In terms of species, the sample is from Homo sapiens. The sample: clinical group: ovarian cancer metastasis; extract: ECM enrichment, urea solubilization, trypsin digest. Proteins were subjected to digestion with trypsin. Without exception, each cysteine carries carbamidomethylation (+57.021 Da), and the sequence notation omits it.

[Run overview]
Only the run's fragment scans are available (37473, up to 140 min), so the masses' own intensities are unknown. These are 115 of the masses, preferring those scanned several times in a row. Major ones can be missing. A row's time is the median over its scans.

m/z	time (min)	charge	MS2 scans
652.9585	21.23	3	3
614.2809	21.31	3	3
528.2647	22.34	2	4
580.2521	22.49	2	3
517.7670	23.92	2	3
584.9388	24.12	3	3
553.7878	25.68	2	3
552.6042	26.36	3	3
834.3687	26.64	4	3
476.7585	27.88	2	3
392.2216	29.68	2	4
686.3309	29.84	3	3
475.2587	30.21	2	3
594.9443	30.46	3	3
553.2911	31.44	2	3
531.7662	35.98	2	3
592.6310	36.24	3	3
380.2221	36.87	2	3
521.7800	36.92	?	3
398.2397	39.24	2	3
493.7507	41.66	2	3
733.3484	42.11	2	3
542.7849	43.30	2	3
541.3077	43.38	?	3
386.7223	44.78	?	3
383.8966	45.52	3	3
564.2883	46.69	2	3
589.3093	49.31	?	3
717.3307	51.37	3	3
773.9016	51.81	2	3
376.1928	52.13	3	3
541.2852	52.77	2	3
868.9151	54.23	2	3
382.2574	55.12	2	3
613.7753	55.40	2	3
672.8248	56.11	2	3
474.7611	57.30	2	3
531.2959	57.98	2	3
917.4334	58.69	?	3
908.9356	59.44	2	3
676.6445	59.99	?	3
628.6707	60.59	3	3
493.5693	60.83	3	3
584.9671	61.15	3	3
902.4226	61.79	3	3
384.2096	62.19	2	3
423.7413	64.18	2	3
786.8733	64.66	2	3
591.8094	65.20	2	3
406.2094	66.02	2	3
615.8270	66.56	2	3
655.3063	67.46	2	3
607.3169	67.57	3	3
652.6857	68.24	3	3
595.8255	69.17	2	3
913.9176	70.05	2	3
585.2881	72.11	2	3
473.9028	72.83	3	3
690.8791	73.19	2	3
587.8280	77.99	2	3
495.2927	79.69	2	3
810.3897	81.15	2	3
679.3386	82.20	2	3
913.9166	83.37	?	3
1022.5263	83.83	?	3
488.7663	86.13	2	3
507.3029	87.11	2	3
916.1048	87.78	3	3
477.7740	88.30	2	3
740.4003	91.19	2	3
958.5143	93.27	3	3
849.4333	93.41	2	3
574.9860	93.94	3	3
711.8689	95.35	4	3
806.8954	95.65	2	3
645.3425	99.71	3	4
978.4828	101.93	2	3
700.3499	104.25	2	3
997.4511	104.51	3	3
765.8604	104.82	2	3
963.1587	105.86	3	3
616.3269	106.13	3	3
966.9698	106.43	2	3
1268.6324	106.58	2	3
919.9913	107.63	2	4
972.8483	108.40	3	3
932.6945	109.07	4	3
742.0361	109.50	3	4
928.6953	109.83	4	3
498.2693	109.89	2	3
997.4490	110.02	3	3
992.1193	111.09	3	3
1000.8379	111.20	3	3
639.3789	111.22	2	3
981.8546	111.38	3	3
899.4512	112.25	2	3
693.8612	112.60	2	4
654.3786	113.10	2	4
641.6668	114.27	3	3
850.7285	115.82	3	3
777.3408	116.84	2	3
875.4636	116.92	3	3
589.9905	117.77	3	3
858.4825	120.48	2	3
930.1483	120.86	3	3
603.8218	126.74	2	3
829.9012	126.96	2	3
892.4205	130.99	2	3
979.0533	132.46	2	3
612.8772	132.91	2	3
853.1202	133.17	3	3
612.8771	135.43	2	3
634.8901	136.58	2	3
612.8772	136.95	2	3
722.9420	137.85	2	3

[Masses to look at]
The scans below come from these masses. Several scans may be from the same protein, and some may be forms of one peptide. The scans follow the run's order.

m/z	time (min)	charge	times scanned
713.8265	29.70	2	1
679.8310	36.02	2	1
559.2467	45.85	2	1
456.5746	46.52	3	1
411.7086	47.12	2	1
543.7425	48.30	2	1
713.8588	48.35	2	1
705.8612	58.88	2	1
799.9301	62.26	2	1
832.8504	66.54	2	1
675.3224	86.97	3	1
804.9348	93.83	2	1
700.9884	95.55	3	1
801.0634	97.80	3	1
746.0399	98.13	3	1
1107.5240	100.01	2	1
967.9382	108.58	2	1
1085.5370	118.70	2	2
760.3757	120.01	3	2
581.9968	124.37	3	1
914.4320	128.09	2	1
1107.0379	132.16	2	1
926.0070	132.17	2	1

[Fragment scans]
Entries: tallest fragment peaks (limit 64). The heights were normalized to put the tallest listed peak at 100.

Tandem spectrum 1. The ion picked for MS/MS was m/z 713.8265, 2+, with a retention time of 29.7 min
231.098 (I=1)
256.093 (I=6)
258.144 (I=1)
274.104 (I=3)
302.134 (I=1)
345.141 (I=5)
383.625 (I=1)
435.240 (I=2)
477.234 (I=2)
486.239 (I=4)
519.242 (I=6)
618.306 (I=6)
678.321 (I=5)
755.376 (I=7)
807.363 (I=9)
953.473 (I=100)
Peak labels:
ion	m/z
y4	519.242
y5 +V	618.306
y6 +H	755.376
y8 +PT	953.473
y8^2+	477.234
b2 +(carb)-TE	274.104
b3 +A	345.141
y2-H2O	258.144
b2-H2O	256.093
internal PTHVNE	678.321
Shortlist:
1. (carb)-TEAEPTHVNEEK, probability 0.90

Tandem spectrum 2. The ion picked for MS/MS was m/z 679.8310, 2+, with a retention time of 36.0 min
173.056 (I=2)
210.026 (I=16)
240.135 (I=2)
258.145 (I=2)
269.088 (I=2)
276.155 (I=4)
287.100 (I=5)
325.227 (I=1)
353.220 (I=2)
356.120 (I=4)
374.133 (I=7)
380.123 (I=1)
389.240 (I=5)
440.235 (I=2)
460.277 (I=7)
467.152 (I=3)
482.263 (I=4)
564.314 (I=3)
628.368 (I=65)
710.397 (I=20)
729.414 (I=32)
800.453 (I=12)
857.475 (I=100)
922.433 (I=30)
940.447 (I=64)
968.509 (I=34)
Peak labels:
ion	m/z
y2 +EK	276.155
y3 +I	389.240
y4 +A	460.277
y6 +PA	628.368
y7 +T	729.414
y8 +A	800.453
y9 +G	857.475
b2 +DG	173.056
b3 +N	287.100
b4 +S	374.133
y2-H2O	258.145
y10-NH3	968.509
b3-H2O	269.088
b4-H2O	356.120
internal PAA	240.135
internal PAAI	353.220
internal PAAIE	482.263
Shortlist:
1. DGNSQGATPAAIEK, probability 0.99

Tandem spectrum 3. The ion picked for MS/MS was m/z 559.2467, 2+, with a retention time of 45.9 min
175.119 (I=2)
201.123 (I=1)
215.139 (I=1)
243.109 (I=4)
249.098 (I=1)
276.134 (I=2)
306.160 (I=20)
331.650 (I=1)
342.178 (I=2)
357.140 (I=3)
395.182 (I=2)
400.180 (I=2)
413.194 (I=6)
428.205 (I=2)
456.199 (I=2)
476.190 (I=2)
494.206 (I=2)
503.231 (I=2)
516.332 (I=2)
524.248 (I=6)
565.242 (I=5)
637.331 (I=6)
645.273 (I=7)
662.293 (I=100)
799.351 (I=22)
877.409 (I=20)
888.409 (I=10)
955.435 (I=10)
Peak labels:
ion	m/z
y1 +R	175.119
y2 +M	306.160
y5 +GSD	565.242
y6 +P	662.293
y6^2+	331.650
y7 +H	799.351
y7^2+	400.180
b3 +(carb)-FQH	456.199
y6-NH3	645.273
a3	428.205
internal PGSD	357.140
Shortlist:
1. (carb)-FQHPGSDMR, probability 0.85
2. anything else, probability 0.15

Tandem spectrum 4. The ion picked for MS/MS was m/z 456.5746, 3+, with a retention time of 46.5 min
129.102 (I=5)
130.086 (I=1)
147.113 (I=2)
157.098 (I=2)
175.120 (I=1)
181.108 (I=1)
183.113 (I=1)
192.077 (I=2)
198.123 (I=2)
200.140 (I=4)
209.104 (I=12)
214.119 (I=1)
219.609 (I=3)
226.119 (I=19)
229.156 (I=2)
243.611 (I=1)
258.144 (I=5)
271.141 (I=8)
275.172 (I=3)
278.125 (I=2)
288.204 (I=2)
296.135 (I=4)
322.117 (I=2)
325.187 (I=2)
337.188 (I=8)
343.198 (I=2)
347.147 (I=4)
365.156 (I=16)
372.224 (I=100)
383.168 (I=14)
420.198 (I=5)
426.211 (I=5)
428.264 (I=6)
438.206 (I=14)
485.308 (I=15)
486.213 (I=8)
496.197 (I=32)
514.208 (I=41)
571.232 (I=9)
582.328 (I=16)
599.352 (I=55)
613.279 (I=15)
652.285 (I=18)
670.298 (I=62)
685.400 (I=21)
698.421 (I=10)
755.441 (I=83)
Peak labels:
ion	m/z
y1 +K	147.113
y2 +Q	275.172
y3 +P	372.224
y4 +L	485.308
y5 +N	599.352
y6 +V	698.421
y7 +G	755.441
b2 +AH	209.104
b3 +S	296.135
b4 +S	383.168
b5 +M	514.208
b6 +V	613.279
b7 +G	670.298
y1-H2O	129.102
y1-NH3	130.086
y2-NH3	258.144
y5-NH3	582.328
b3-H2O	278.125
b4-H2O	365.156
b5-H2O	496.197
b7-H2O	652.285
a2	181.108
a5	486.213
internal VG	157.098
internal PQ-CO	198.123
internal VN	214.119
internal PQ	226.119
internal GVN	271.141
internal NLP	325.187
Shortlist:
1. AHSSMVGVNLPQK, probability 0.99

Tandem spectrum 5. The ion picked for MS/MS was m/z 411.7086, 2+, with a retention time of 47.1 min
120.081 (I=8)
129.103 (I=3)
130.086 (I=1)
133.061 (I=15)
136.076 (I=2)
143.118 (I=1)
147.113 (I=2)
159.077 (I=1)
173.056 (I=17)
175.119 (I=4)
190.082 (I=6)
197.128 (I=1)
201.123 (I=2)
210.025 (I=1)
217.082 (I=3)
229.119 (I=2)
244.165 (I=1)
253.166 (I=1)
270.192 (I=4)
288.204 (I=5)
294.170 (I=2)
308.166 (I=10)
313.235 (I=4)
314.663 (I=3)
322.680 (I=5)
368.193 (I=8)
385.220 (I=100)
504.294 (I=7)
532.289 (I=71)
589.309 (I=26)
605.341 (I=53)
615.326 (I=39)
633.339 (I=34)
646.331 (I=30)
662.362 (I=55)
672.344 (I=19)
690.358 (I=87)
Peak labels:
ion	m/z
y1 +N	133.061
y2 +G	190.082
b2 +RL	270.192
b3 +D	385.220
b4 +F	532.289
b5 +T	633.339
b6 +G	690.358
y2-NH3	173.056
b2-NH3	253.166
b3-NH3	368.193
b5-H2O	615.326
b5-H2O^2+	308.166
b6-H2O	672.344
a4	504.294
a5	605.341
a6	662.362
internal TG	159.077
internal LD-CO	201.123
internal LD	229.119
F immonium	120.081
Shortlist:
1. RLDFTGN, probability 0.98

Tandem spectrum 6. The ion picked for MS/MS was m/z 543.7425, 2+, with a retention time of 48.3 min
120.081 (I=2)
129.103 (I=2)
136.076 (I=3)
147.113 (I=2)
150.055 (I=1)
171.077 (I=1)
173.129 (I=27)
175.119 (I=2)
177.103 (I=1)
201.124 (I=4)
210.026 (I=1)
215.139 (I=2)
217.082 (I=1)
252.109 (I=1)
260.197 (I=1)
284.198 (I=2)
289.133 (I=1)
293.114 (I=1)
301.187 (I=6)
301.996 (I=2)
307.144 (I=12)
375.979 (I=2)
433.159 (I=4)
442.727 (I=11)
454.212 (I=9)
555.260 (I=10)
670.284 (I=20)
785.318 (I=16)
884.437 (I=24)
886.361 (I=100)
Peak labels:
ion	m/z
y1 +K	147.113
y2 +C	307.144
y3 +F	454.212
y4 +T	555.260
y5 +D	670.284
y6 +D	785.318
y7 +T	886.361
b2 +SI	201.124
y1-H2O	129.103
y2-H2O	289.133
a2	173.129
internal IT	215.139
internal TD	217.082
internal TDDT	433.159
F immonium	120.081
Shortlist:
1. SITDDTFCK, probability 0.99

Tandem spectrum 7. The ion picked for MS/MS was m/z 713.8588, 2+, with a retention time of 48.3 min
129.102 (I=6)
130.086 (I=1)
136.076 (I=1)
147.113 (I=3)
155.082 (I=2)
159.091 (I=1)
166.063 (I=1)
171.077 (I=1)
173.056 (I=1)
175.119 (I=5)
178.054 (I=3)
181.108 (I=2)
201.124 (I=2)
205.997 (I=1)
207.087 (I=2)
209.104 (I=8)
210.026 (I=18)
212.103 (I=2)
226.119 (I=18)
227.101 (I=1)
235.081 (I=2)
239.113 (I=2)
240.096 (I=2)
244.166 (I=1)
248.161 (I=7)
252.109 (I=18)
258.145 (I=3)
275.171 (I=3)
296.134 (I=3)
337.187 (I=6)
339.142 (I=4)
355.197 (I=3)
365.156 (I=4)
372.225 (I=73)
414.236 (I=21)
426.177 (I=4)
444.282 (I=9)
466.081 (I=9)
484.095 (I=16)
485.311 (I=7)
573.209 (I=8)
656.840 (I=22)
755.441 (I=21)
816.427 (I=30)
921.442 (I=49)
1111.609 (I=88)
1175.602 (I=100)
Compared with scan 4, this peptide measures about 59.00 Da heavier. The peaks in common include scan 4's y1, y2, y3, y4 and y7. Shifted by that mass: scan 4's b5 to 573.209.
Peak labels:
ion	m/z
y1 +K	147.113
y2 +Q	275.171
y3 +P	372.225
y4 +L	485.311
y7 +GVN	755.441
y11	1175.602
y12^2+ +H	656.840
b2 +(carb)-AH	252.109
b3 +S	339.142
b4 +S	426.177
b5 +M(ox)	573.209
b7^2+ +VG	365.156
y1-H2O	129.102
y1-NH3	130.086
y2-NH3	258.145
y3-NH3	355.197
y11-CH4SO	1111.609
internal PQ	226.119
Shortlist:
1. (carb)-AHSSM(ox)VGVNLPQK, probability 0.90

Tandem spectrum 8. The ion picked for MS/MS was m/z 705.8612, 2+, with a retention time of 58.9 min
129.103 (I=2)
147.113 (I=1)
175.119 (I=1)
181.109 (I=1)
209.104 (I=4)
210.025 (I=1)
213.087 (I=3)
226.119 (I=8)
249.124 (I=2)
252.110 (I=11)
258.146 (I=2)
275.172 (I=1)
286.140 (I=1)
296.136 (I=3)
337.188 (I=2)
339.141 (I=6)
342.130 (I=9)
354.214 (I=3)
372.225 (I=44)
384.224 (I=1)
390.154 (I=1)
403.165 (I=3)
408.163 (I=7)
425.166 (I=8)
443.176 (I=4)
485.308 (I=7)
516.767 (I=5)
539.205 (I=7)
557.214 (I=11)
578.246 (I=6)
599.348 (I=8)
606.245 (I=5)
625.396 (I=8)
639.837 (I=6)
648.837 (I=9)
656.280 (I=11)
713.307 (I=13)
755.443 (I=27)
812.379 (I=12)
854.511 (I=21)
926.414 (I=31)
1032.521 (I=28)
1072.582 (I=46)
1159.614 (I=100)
Compared with scan 7, this peptide measures about 16.00 Da lighter. Recurring here: that scan's b2, b3, y1, y2, y3, y4 and y7. Moved by the same mass, divided by the ion's charge: scan 7's b5 to 557.214, y11 to 1159.614, y12^2+ to 648.837.
Peak labels:
ion	m/z
y1 +K	147.113
y2 +Q	275.172
y3 +P	372.225
y4 +L	485.308
y5 +N	599.348
y7 +GV	755.443
y8 +V	854.511
y10 +SM	1072.582
y11 +S	1159.614
y12^2+ +H	648.837
b2 +(carb)-AH	252.110
b3 +S	339.141
b5 +SM	557.214
b6 +V	656.280
b7 +G	713.307
b8 +V	812.379
b9 +N	926.414
y1-H2O	129.103
y2-NH3	258.146
y3-H2O	354.214
y12-H2O^2+	639.837
b4-H2O	408.163
b5-H2O	539.205
internal PQ	226.119
internal GVNL	384.224
Shortlist:
1. (carb)-AHSSMVGVNLPQK, probability 0.90

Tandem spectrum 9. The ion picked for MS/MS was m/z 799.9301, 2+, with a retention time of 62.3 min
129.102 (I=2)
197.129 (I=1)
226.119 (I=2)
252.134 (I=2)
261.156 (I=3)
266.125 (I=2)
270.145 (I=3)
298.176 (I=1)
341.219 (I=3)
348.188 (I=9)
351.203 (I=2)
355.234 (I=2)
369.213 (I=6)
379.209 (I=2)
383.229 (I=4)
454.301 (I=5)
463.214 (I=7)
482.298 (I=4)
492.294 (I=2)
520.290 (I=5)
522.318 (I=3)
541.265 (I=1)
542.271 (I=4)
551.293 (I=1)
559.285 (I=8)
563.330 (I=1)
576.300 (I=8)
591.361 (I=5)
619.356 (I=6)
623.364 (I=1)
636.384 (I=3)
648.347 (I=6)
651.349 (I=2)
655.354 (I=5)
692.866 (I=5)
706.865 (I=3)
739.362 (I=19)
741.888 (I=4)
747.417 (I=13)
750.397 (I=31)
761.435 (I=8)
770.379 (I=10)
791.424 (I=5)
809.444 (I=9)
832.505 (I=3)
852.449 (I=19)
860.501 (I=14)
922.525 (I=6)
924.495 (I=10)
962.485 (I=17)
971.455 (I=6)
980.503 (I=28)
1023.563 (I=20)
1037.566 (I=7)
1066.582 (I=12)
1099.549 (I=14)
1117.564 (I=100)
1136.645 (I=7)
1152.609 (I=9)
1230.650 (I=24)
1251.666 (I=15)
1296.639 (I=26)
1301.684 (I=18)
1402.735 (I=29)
Peak labels:
ion	m/z
y2 +NK	261.156
y3 +S	348.188
y4 +D	463.214
y5 +L	576.300
y6 +Y	739.362
y7 +L	852.449
y8 +Q	980.503
y9 +H	1117.564
y9^2+	559.285
y10 +I	1230.650
y11 +A	1301.684
y11^2+	651.349
y12 +T	1402.735
y13^2+ +P	750.397
b2 +VP	197.129
b3 +T	298.176
b4 +A	369.213
b5 +I	482.298
b6 +H	619.356
b7 +Q	747.417
b8 +L	860.501
b9 +Y	1023.563
b10 +L	1136.645
b11 +D	1251.666
y1-H2O	129.102
y8-H2O	962.485
y9-H2O	1099.549
y12-H2O^2+	692.866
y13-NH3^2+	741.888
b4-H2O	351.203
a4	341.219
a5	454.301
a6	591.361
a8	832.505
precursor-NH3^2+	791.424
internal PTA-H2O	252.134
internal HQ	266.125
internal PTA	270.145
internal IHQ	379.209
internal PTAI	383.229
internal IHQL	492.294
internal PTAIH	520.290
internal HQLY	542.271
internal PTAIHQ	648.347
Shortlist:
1. VPTAIHQLYLDSNK, probability 0.99

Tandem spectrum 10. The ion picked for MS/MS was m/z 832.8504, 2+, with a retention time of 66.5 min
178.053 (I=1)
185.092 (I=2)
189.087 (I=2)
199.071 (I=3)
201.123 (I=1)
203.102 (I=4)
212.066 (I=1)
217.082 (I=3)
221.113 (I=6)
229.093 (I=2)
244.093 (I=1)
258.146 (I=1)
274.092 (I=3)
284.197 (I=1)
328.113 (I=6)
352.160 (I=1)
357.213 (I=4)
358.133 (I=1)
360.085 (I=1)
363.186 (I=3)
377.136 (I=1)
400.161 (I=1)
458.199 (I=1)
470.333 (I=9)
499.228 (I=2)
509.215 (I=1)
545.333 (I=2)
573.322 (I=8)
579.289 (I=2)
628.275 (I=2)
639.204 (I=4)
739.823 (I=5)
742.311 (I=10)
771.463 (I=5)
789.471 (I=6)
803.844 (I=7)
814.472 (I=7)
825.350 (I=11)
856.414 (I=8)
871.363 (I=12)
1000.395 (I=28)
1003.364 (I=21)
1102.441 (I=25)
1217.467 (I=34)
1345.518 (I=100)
Peak labels:
ion	m/z
y2 +TT	221.113
b2 +DT	217.082
b8	1003.364
b9 +V	1102.441
b10 +D	1217.467
b11 +Q	1345.518
y2-H2O	203.102
b2-H2O	199.071
b3-H2O	328.113
a2	189.087
internal VT	201.123
internal DQ	244.093
internal HVD	352.160
internal DFH	400.161
internal DFHV	499.228
Shortlist:
1. DTEEEDFHVDQVTT, probability 0.85
2. anything else, probability 0.15

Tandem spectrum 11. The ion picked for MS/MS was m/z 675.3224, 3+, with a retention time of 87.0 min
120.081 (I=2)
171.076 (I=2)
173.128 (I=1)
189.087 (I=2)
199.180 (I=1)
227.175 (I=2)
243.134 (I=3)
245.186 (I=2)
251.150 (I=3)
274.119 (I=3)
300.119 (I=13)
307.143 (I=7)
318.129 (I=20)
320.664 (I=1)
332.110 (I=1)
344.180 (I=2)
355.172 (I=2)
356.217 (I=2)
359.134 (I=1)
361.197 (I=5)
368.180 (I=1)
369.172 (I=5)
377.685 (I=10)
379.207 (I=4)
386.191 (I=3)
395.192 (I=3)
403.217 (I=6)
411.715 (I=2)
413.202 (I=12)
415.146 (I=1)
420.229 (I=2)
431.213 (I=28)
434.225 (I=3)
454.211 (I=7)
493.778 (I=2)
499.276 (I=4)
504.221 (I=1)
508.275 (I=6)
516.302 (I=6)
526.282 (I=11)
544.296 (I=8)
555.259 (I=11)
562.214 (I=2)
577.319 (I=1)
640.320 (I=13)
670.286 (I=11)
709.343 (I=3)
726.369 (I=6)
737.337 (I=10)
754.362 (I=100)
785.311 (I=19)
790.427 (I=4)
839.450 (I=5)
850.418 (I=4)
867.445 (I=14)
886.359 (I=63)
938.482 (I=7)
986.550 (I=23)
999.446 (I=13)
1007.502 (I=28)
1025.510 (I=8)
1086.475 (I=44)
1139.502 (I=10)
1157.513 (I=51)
Relative to scan 6, this peptide measures about 937.47 Da heavier. The peaks in common include scan 6's y2, y3, y4, y5, y6 and y7.
Peak labels:
ion	m/z
y2 +CK	307.143
y3 +F	454.211
y4 +T	555.259
y5 +D	670.286
y6 +D	785.311
y7 +T	886.359
y8 +I	999.446
y9 +S	1086.475
y10 +A	1157.513
b2 +HL	251.150
b3 +Q	379.207
b4 +F	526.282
b5 +N	640.320
b5^2+	320.664
b6 +N	754.362
b6^2+	377.685
b7 +I	867.445
b7^2+	434.225
b8 +A	938.482
b9 +S	1025.510
y10-H2O	1139.502
b3-H2O	361.197
b6-NH3	737.337
b6-NH3^2+	369.172
b7-NH3	850.418
b9-H2O	1007.502
a6	726.369
a7	839.450
internal TDD	332.110
internal QFNN	504.221
F immonium	120.081
Shortlist:
1. HLQFNNIASITDDTFCK, probability 0.99

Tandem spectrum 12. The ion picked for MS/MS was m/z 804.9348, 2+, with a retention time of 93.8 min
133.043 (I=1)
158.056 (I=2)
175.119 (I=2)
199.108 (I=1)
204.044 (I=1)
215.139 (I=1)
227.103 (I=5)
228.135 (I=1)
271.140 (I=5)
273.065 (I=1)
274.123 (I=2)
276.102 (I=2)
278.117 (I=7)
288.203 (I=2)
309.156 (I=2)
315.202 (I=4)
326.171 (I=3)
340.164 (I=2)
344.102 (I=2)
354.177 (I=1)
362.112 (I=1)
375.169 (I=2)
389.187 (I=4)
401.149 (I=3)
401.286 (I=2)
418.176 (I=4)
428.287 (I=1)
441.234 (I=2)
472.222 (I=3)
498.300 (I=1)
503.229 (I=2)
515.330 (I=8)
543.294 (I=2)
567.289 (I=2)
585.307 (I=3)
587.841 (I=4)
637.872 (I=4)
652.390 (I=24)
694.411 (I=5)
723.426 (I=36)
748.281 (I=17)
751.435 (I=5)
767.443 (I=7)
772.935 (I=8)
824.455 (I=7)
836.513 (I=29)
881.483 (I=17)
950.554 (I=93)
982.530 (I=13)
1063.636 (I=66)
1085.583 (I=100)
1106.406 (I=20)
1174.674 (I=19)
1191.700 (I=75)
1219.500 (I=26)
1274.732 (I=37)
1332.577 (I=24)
Peak labels:
ion	m/z
y1 +R	175.119
y2 +L	288.203
y3 +I	401.286
y4 +N	515.330
y5 +H	652.390
y6 +A	723.426
y7 +L	836.513
y8 +N	950.554
y9 +L	1063.636
y10 +Q	1191.700
b1 +(carb)-N	158.056
b2 +L	271.140
b3 +M(ox)	418.176
y4-NH3	498.300
y10-NH3	1174.674
y10-NH3^2+	587.841
y11-CH4SO	1274.732
b3-CH4SO	354.177
b3-NH3	401.149
precursor-CH4SO^2+	772.935
internal LN	228.135
internal M(ox)Q	276.102
internal LM(ox)Q	389.187
internal M(ox)QLN	503.229
Shortlist:
1. (carb)-NLM(ox)QLNLAHNILR, probability 0.80
2. anything else, probability 0.20

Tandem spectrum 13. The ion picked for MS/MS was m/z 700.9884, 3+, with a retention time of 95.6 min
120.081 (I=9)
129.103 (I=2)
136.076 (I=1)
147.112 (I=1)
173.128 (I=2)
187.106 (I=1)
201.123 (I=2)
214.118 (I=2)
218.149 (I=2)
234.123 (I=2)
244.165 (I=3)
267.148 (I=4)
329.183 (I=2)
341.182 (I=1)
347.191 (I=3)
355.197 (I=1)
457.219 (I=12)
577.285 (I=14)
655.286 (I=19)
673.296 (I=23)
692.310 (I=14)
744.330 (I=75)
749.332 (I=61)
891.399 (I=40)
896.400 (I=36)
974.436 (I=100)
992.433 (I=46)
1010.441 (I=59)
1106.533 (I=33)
Peak labels:
ion	m/z
y1 +K	147.112
y2 +A	218.149
y3 +E	347.191
y5 +TE	577.285
y6 +D	692.310
y7 +G	749.332
y8 +F	896.400
y9 +N	1010.441
b3 +(carb)-LYH	457.219
b5 +SE	673.296
b6 +A	744.330
b7 +F	891.399
y2-NH3	201.123
y3-H2O	329.183
b5-H2O	655.286
b8-H2O	974.436
a1	129.103
internal VN	214.118
F immonium	120.081
Y immonium	136.076
Shortlist:
1. (carb)-LYHSEAFTVNFGDTEEAK, probability 0.90

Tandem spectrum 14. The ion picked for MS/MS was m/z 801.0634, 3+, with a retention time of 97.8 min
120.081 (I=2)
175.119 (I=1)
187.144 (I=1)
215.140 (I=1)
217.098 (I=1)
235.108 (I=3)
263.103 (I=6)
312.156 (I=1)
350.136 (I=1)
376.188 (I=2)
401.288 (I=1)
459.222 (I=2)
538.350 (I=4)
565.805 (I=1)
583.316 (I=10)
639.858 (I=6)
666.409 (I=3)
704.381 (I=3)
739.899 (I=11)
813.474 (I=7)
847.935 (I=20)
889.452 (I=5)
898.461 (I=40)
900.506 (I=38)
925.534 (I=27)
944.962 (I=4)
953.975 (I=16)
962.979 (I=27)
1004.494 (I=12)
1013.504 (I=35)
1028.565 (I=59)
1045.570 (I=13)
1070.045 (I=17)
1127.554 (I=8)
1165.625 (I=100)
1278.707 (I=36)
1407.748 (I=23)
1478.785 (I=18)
Peak labels:
ion	m/z
y1 +R	175.119
y3 +LL	401.288
y4 +H	538.350
y5 +Q	666.409
y6 +F	813.474
y7 +S	900.506
y8 +Q	1028.565
y9 +H	1165.625
y9^2+	583.316
y10 +I	1278.707
y10^2+	639.858
y11 +E	1407.748
y11^2+	704.381
y12 +A	1478.785
y12^2+	739.899
y14^2+ +SE	847.935
y15^2+ +T	898.461
y16^2+ +E	962.979
y17^2+ +T	1013.504
y18^2+ +L	1070.045
y19^2+ +N(deam)	1127.554
b2 +FN(deam)	263.103
b3 +L	376.188
y15-H2O^2+	889.452
y16-H2O^2+	953.975
y17-H2O^2+	1004.494
b4-H2O	459.222
a2	235.108
internal LT-CO	187.144
internal LT	215.140
F immonium	120.081
Shortlist:
1. FN(deam)LTETSEAEIHQSFQHLLR, probability 0.99

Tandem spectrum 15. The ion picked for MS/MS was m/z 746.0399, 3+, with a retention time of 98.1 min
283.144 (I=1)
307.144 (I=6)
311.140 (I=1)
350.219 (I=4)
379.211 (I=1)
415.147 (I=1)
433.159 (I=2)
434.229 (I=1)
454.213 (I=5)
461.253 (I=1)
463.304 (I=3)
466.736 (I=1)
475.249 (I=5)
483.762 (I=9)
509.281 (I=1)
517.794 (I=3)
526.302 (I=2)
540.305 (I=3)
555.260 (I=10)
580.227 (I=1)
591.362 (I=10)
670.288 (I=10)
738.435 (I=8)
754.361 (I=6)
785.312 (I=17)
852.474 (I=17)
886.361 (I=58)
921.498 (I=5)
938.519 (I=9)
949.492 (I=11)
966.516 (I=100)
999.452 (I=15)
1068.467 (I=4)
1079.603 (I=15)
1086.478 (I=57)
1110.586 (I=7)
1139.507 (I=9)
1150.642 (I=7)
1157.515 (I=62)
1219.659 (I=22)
Compared with scan 11, this peptide measures about 212.15 Da heavier. The peaks in common include that scan's y3, y4, y5, y6, y7, y8, y9 and y10. Moved by the same mass: scan 11's b2 to 463.304 (b4 here), b3 to 591.362 (b5 here), b4 to 738.435 (b6 here), b5 to 852.474 (b7 here), b6 to 966.516 (b8 here).
Peak labels:
ion	m/z
y2 +CK	307.144
y3 +F	454.213
y4 +T	555.260
y5 +D	670.288
y6 +D	785.312
y7 +T	886.361
y8 +I	999.452
y9 +S	1086.478
y10 +A	1157.515
b3 +VIH	350.219
b4 +L	463.304
b5 +Q	591.362
b6 +F	738.435
b7 +N	852.474
b8 +N	966.516
b8^2+	483.762
b9 +I	1079.603
b9^2+	540.305
b10 +A	1150.642
y9-H2O	1068.467
y10-H2O	1139.507
b8-NH3	949.492
b8-NH3^2+	475.249
b11-H2O	1219.659
a8	938.519
internal HLQ	379.211
internal TDDT	433.159
Shortlist:
1. VIHLQFNNIASITDDTFCK, probability 0.99

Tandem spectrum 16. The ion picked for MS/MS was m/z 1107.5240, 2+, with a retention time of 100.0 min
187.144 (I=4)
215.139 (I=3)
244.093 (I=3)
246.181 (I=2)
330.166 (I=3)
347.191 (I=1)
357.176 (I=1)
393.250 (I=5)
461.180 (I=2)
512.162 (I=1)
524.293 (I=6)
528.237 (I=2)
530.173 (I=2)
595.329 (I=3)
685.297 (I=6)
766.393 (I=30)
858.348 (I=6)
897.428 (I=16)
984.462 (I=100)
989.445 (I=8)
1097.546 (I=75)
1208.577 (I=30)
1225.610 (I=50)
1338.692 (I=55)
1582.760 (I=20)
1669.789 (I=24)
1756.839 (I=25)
Peak labels:
ion	m/z
y2 +VK	246.181
y3 +F	393.250
y4 +M	524.293
y5 +A	595.329
y7 +GN	766.393
y8 +M	897.428
y9 +S	984.462
y10 +L	1097.546
y11 +Q	1225.610
y12 +L	1338.692
y14 +DE	1582.760
y15 +S	1669.789
y16 +S	1756.839
b2 +TL	215.139
b3 +N(deam)	330.166
b9	989.445
y11-NH3	1208.577
b5-NH3	528.237
b8-H2O	858.348
a2	187.144
internal N(deam)Q	244.093
internal LN(deam)Q	357.176
Shortlist:
1. TLN(deam)QSSDELQLSMGNAMFVK, probability 0.98

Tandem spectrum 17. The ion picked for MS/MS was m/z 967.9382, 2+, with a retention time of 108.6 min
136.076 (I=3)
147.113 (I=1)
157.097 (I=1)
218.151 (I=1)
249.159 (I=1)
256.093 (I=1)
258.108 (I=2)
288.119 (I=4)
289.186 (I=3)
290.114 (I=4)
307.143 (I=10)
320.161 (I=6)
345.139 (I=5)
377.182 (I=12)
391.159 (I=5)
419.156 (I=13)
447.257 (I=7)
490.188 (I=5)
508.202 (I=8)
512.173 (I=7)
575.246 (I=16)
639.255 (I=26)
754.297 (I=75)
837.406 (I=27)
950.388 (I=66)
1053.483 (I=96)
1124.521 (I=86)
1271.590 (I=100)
Peak labels:
ion	m/z
y1 +K	147.113
y2 +A	218.151
y3 +A	289.186
y5 +SA	447.257
y8 +FQD	837.406
y10 +TD	1053.483
y11 +A	1124.521
y12 +F	1271.590
b1 +(carb)-L	157.097
b2 +Y	320.161
b3 +G	377.182
b5-H2O	575.246
internal SEA	288.119
internal GSEA	345.139
internal DFQ	391.159
Y immonium	136.076
Shortlist:
1. (carb)-LYGSEAFATDFQDSAAAK, probability 0.90

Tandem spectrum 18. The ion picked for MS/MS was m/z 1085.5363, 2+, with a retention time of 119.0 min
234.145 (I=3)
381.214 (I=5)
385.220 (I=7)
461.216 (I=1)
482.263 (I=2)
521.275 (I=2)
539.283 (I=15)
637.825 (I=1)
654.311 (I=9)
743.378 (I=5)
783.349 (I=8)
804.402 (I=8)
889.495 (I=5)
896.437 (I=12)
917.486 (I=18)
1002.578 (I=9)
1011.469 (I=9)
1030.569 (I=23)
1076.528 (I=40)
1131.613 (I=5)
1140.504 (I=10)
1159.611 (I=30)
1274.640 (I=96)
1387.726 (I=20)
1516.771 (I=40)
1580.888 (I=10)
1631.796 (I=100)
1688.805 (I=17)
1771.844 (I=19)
Peak labels:
ion	m/z
y2 +SK	234.145
y3 +F	381.214
y4 +T	482.263
y5 +G	539.283
y6 +D	654.311
y7 +E	783.349
y8 +I	896.437
y9 +D	1011.469
y10 +E	1140.504
b3 +RLD	385.220
b7	804.402
b8 +L	917.486
b9 +I	1030.569
b10 +E	1159.611
b11 +D	1274.640
b11^2+	637.825
b12 +I	1387.726
b13 +E	1516.771
b14 +D	1631.796
b15 +G	1688.805
y5-H2O	521.275
b16-H2O	1771.844
a8	889.495
a9	1002.578
a10	1131.613
precursor-H2O^2+	1076.528
Shortlist:
1. RLDFTGNLIEDIEDGTFSK, probability 0.99

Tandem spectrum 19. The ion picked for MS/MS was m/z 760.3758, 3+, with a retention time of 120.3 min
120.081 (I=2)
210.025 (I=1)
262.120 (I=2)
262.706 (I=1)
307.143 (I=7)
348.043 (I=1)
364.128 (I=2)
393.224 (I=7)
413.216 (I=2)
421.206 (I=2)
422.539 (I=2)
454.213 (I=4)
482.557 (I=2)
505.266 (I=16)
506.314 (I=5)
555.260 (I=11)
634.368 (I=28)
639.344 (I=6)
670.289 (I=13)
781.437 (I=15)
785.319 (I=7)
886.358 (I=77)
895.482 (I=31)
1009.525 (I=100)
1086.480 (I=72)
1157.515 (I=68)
Against scan 15, this peptide measures about 43.01 Da heavier. Shared peaks include that scan's y2, y3, y4, y5, y6, y7, y9 and y10. Shifted by that mass: that scan's b3 to 393.224, b4 to 506.314, b5 to 634.368, b6 to 781.437, b7 to 895.482.
Peak labels:
ion	m/z
y2 +CK	307.143
y3 +F	454.213
y4 +T	555.260
y5 +D	670.289
y6 +D	785.319
y7 +T	886.358
y9 +SI	1086.480
y10 +A	1157.515
b3 +(carb)-VIH	393.224
b4 +L	506.314
b5 +Q	634.368
b6 +F	781.437
b7 +N	895.482
b8 +N	1009.525
b8^2+	505.266
internal FN	262.120
internal NNIA	413.216
F immonium	120.081
Shortlist:
1. (carb)-VIHLQFNNIASITDDTFCK, probability 0.85
2. anything else, probability 0.15

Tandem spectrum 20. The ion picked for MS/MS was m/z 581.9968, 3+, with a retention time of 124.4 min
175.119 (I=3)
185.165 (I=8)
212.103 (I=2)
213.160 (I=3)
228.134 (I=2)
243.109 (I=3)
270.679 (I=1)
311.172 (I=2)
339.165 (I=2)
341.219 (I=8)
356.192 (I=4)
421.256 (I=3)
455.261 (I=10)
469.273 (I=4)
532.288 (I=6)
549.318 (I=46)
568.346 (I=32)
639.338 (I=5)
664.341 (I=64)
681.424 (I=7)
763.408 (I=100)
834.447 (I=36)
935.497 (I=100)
Peak labels:
ion	m/z
y1 +R	175.119
y3 +FV	421.256
y4 +Q	549.318
y5 +D	664.341
y6 +V	763.408
y7 +A	834.447
y8 +T	935.497
b2 +LV	213.160
b3 +Q	341.219
b4 +N	455.261
b5 +I	568.346
b6 +I	681.424
a2	185.165
internal VQ	228.134
internal QN	243.109
internal QNI	356.192
Shortlist:
1. LVQNIIQTAVDQFVR, probability 0.99

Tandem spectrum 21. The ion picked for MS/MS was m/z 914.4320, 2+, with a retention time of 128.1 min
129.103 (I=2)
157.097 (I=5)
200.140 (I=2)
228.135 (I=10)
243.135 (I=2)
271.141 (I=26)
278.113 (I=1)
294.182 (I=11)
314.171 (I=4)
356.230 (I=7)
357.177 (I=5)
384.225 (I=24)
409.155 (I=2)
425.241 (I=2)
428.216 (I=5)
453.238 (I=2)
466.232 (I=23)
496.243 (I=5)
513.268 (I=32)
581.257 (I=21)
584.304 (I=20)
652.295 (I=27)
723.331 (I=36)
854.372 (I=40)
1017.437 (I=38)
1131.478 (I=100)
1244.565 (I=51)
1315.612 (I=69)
Peak labels:
ion	m/z
y2 +FK	294.182
y4 +GD	466.232
y5 +D	581.257
y6 +A	652.295
y7 +A	723.331
y8 +M	854.372
y9 +Y	1017.437
y10 +N	1131.478
y11 +I	1244.565
y12 +A	1315.612
b1 +(carb)-L	157.097
b2 +N	271.141
b3 +L	384.225
b4 +E	513.268
b5 +A	584.304
b4-NH3	496.243
a1	129.103
a3	356.230
internal NL-CO	200.140
internal NL	228.135
internal LE	243.135
internal NY	278.113
internal LEA	314.171
internal NLE	357.177
internal NYM	409.155
internal NLEA	428.216
Shortlist:
1. (carb)-LNLEAINYMAADGDFK, probability 0.80
2. anything else, probability 0.20

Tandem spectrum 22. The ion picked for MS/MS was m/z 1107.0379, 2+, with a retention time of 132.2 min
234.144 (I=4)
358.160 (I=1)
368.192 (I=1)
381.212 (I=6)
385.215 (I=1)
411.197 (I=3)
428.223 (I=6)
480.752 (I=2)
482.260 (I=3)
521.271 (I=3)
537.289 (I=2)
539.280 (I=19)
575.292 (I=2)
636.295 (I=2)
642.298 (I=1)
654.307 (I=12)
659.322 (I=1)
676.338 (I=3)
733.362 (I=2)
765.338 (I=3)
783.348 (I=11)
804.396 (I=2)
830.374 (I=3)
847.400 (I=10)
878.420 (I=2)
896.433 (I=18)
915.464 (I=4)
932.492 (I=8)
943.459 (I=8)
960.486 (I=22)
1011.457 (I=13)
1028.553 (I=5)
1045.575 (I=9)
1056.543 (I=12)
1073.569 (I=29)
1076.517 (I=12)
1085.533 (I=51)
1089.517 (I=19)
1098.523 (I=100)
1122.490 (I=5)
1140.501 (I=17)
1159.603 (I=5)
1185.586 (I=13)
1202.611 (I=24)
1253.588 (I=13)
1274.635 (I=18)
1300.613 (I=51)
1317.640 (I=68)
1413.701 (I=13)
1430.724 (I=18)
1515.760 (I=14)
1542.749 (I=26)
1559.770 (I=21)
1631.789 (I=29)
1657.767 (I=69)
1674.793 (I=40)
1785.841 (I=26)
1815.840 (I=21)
Relative to scan 18, the neutral mass is about 43.00 Da heavier. Shared peaks include that scan's y3, y4, y5, y6, y7, y8, y9 and y10. Moved by the same mass: that scan's b3 to 428.223, b7 to 847.400, b8 to 960.486, b9 to 1073.569, b10 to 1202.611.
Peak labels:
ion	m/z
y2 +SK	234.144
y3 +F	381.212
y4 +T	482.260
y5 +G	539.280
y6 +D	654.307
y7 +E	783.348
y8 +I	896.433
y9 +D	1011.457
y10 +E	1140.501
y11 +I	1253.588
y16	1785.841
b3 +(carb)-RLD	428.223
b4 +F	575.292
b5 +T	676.338
b6 +G	733.362
b7 +N	847.400
b8 +L	960.486
b9 +I	1073.569
b9^2+	537.289
b10 +E	1202.611
b11 +D	1317.640
b11^2+	659.322
b12 +I	1430.724
b13 +E	1559.770
b14 +D	1674.793
y5-H2O	521.271
y6-H2O	636.295
y7-H2O	765.338
y8-H2O	878.420
y10-H2O	1122.490
b3-NH3	411.197
b7-NH3	830.374
b8-NH3	943.459
b9-NH3	1056.543
b10-NH3	1185.586
b11-NH3	1300.613
b12-NH3	1413.701
b13-NH3	1542.749
b14-NH3	1657.767
b16-NH3	1815.840
a8	932.492
a9	1045.575
precursor-NH3^2+	1098.523
internal IED	358.160
Shortlist:
1. (carb)-RLDFTGNLIEDIEDGTFSK, probability 0.60
2. anything else, probability 0.40

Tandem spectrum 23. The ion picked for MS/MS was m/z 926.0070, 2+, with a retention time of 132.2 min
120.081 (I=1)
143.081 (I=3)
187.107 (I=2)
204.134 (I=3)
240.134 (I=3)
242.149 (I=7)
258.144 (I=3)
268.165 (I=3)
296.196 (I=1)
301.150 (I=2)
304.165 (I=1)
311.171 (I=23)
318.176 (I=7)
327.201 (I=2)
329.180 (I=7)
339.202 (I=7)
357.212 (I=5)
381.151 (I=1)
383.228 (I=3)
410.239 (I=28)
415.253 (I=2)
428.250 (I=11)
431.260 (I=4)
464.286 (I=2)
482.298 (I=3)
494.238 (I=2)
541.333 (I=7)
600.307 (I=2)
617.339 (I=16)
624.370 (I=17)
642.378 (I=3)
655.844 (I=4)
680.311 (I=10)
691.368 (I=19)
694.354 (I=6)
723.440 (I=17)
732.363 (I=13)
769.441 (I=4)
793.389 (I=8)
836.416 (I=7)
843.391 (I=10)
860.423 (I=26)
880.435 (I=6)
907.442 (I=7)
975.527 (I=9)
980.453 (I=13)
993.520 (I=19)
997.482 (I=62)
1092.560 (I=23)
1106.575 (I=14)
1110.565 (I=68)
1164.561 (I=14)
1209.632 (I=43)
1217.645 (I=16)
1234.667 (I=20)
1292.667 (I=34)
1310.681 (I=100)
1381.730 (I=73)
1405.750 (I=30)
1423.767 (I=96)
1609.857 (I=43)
Peak labels:
ion	m/z
y2 +GK	204.134
y3 +N	318.176
y4 +L	431.260
y5 +W	617.339
y6 +D	732.363
y7 +Q	860.423
y8 +H	997.482
y9 +L	1110.565
y10 +V	1209.632
y11 +T	1310.681
y11^2+	655.844
y12 +L	1423.767
y14 +SV	1609.857
b1 +(carb)-V	143.081
b2 +V	242.149
b3 +S	329.180
b4 +V	428.250
b5 +L	541.333
b6 +T	642.378
b11	1234.667
y2-NH3	187.107
y3-NH3	301.150
y5-NH3	600.307
y7-NH3	843.391
y8-NH3	980.453
y9-H2O	1092.560
y11-H2O	1292.667
y12-H2O	1405.750
b3-H2O	311.171
b4-H2O	410.239
b6-H2O	624.370
b7-H2O	723.440
b11-NH3	1217.645
internal HQD	381.151
internal LHQD	494.238
Shortlist:
1. (carb)-VVSVLTVLHQDWLNGK, probability 0.85
2. anything else, probability 0.15

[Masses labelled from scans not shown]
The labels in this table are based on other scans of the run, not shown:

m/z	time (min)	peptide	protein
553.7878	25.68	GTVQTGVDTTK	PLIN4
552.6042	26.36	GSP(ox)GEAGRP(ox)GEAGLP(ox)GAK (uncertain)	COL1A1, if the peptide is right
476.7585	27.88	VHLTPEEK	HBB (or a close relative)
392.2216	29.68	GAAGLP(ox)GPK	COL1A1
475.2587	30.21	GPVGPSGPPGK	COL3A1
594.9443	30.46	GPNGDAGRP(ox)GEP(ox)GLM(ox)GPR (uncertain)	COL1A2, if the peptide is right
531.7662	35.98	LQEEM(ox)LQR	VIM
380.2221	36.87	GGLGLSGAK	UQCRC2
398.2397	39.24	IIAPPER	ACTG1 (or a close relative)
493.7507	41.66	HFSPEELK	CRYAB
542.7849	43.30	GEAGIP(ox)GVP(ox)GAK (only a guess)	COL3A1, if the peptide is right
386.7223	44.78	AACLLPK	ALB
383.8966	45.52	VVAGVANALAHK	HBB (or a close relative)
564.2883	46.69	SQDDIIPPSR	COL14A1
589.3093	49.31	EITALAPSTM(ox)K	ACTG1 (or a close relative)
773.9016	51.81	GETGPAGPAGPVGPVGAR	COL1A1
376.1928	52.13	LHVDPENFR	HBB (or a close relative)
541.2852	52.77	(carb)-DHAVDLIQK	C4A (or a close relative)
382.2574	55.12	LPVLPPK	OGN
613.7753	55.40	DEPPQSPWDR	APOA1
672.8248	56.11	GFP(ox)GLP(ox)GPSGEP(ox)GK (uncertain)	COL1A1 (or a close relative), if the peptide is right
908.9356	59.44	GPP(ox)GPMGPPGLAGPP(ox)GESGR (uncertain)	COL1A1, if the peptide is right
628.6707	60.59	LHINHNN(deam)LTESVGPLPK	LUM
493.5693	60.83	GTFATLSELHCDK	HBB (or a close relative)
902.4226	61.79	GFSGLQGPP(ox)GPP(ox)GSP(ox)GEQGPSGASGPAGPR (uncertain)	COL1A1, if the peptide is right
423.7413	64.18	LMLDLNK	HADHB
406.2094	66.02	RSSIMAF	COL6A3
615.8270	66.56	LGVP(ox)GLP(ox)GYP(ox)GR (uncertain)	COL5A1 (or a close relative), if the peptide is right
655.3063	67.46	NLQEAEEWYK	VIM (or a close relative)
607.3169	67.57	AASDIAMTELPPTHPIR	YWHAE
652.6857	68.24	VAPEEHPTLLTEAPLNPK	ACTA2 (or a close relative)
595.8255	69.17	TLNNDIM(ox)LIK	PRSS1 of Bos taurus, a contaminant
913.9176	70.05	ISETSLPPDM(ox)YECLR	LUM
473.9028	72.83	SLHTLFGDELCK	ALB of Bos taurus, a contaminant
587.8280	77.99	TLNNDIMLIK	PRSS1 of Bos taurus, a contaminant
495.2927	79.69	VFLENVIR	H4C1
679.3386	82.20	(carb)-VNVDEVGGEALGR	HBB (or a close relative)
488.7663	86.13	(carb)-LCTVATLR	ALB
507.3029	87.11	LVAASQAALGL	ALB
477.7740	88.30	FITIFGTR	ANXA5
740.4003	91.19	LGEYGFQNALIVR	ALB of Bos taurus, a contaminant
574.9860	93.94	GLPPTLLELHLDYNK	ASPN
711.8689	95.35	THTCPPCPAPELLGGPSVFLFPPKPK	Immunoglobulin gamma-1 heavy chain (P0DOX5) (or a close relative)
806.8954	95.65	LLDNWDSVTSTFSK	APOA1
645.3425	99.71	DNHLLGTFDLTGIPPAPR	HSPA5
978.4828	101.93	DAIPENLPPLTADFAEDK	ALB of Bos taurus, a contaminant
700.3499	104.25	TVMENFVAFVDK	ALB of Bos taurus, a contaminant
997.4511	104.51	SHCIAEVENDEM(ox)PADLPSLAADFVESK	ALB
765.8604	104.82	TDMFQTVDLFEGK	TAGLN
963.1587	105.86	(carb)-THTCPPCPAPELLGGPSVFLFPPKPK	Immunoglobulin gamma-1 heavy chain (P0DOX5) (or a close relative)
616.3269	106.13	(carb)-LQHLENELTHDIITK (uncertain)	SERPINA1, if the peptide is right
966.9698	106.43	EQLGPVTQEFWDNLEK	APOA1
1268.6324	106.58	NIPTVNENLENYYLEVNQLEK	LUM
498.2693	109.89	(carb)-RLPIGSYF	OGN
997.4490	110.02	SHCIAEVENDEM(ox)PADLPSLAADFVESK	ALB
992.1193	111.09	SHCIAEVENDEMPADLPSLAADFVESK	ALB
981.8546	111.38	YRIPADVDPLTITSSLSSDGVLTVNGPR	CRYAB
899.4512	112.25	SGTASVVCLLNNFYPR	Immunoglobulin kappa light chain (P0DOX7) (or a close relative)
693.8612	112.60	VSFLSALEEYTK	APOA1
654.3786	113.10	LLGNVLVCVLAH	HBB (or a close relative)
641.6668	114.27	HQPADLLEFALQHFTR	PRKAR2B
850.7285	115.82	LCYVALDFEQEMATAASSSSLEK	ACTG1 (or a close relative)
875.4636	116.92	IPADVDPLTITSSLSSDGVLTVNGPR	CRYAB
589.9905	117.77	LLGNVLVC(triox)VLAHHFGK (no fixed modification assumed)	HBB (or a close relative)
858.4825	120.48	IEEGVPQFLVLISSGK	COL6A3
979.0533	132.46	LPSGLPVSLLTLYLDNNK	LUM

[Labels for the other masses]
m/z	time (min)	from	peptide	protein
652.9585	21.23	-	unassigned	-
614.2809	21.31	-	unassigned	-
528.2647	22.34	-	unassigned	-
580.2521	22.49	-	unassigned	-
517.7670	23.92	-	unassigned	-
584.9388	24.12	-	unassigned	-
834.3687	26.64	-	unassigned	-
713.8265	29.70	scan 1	(carb)-TEAEPTHVNEEK	AKAP12
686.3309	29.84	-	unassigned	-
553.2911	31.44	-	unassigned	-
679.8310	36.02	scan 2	DGNSQGATPAAIEK	COL6A1
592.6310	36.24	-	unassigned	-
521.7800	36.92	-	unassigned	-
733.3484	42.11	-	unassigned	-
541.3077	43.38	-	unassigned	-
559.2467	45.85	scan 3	(carb)-FQHPGSDMR	CAVIN2
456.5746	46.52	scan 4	AHSSMVGVNLPQK	PGK1
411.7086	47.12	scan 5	RLDFTGN	OGN
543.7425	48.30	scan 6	SITDDTFCK	OGN
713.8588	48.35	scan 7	(carb)-AHSSM(ox)VGVNLPQK	PGK1
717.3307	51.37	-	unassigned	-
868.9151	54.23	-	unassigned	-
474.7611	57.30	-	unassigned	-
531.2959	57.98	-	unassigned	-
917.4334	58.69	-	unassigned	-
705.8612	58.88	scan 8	(carb)-AHSSMVGVNLPQK	PGK1
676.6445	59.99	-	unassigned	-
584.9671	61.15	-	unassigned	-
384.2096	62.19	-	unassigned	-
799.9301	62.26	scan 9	VPTAIHQLYLDSNK	PRELP
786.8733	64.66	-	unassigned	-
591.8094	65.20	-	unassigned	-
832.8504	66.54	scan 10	DTEEEDFHVDQVTT	SERPINA1
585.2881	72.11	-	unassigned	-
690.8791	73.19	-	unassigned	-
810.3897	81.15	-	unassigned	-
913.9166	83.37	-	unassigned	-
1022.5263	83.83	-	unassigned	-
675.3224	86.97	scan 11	HLQFNNIASITDDTFCK	OGN
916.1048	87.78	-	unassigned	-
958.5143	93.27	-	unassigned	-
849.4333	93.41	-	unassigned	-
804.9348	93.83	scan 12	(carb)-NLM(ox)QLNLAHNILR (uncertain)	PRELP, if the peptide is right
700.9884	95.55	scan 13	(carb)-LYHSEAFTVNFGDTEEAK	SERPINA1
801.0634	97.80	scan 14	FN(deam)LTETSEAEIHQSFQHLLR	SERPINA3
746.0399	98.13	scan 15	VIHLQFNNIASITDDTFCK	OGN
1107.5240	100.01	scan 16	TLN(deam)QSSDELQLSMGNAMFVK	SERPINA3
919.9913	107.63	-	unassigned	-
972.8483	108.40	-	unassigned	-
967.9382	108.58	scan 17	(carb)-LYGSEAFATDFQDSAAAK	SERPINA3
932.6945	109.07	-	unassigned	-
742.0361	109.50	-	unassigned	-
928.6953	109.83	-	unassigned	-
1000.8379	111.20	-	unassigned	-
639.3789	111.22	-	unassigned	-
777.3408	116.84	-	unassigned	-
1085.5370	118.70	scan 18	RLDFTGNLIEDIEDGTFSK	OGN
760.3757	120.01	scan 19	(carb)-VIHLQFNNIASITDDTFCK	OGN
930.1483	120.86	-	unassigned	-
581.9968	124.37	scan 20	LVQNIIQTAVDQFVR	AKAP12
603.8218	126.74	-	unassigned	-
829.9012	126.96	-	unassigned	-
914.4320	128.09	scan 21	(carb)-LNLEAINYMAADGDFK (uncertain)	LGALS1, if the peptide is right
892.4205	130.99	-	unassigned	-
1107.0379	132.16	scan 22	(carb)-RLDFTGNLIEDIEDGTFSK (uncertain)	OGN, if the peptide is right
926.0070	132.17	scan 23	(carb)-VVSVLTVLHQDWLNGK	Immunoglobulin gamma-1 heavy chain (P0DOX5) (or a close relative)
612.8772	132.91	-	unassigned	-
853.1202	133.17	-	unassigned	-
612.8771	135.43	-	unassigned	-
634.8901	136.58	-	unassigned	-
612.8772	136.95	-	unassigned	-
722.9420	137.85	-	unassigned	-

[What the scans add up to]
- Scans 1 and 20: 2 peptides of A-kinase anchor protein 12 (AKAP12, Q02952). These scans cover residues 1346-1357 and 1549-1563 of its 1782 residues.
- Scans 5, 6, 11, 15, 18 and 19: 5 peptides of Mimecan (OGN, P20774). These scans cover residues 147-165 and 238-256 of its 298 residues. Scan 22 may belong here too.
- Scans 10 and 13: 2 peptides of Alpha-1-antitrypsin (SERPINA1, P01009). These scans cover residues 161-178 and 226-239 of its 418 residues.
- Scans 14, 16 and 17: 3 peptides of Alpha-1-antichymotrypsin (SERPINA3, P01011). These scans cover residues 105-144 and 160-177 of its 423 residues.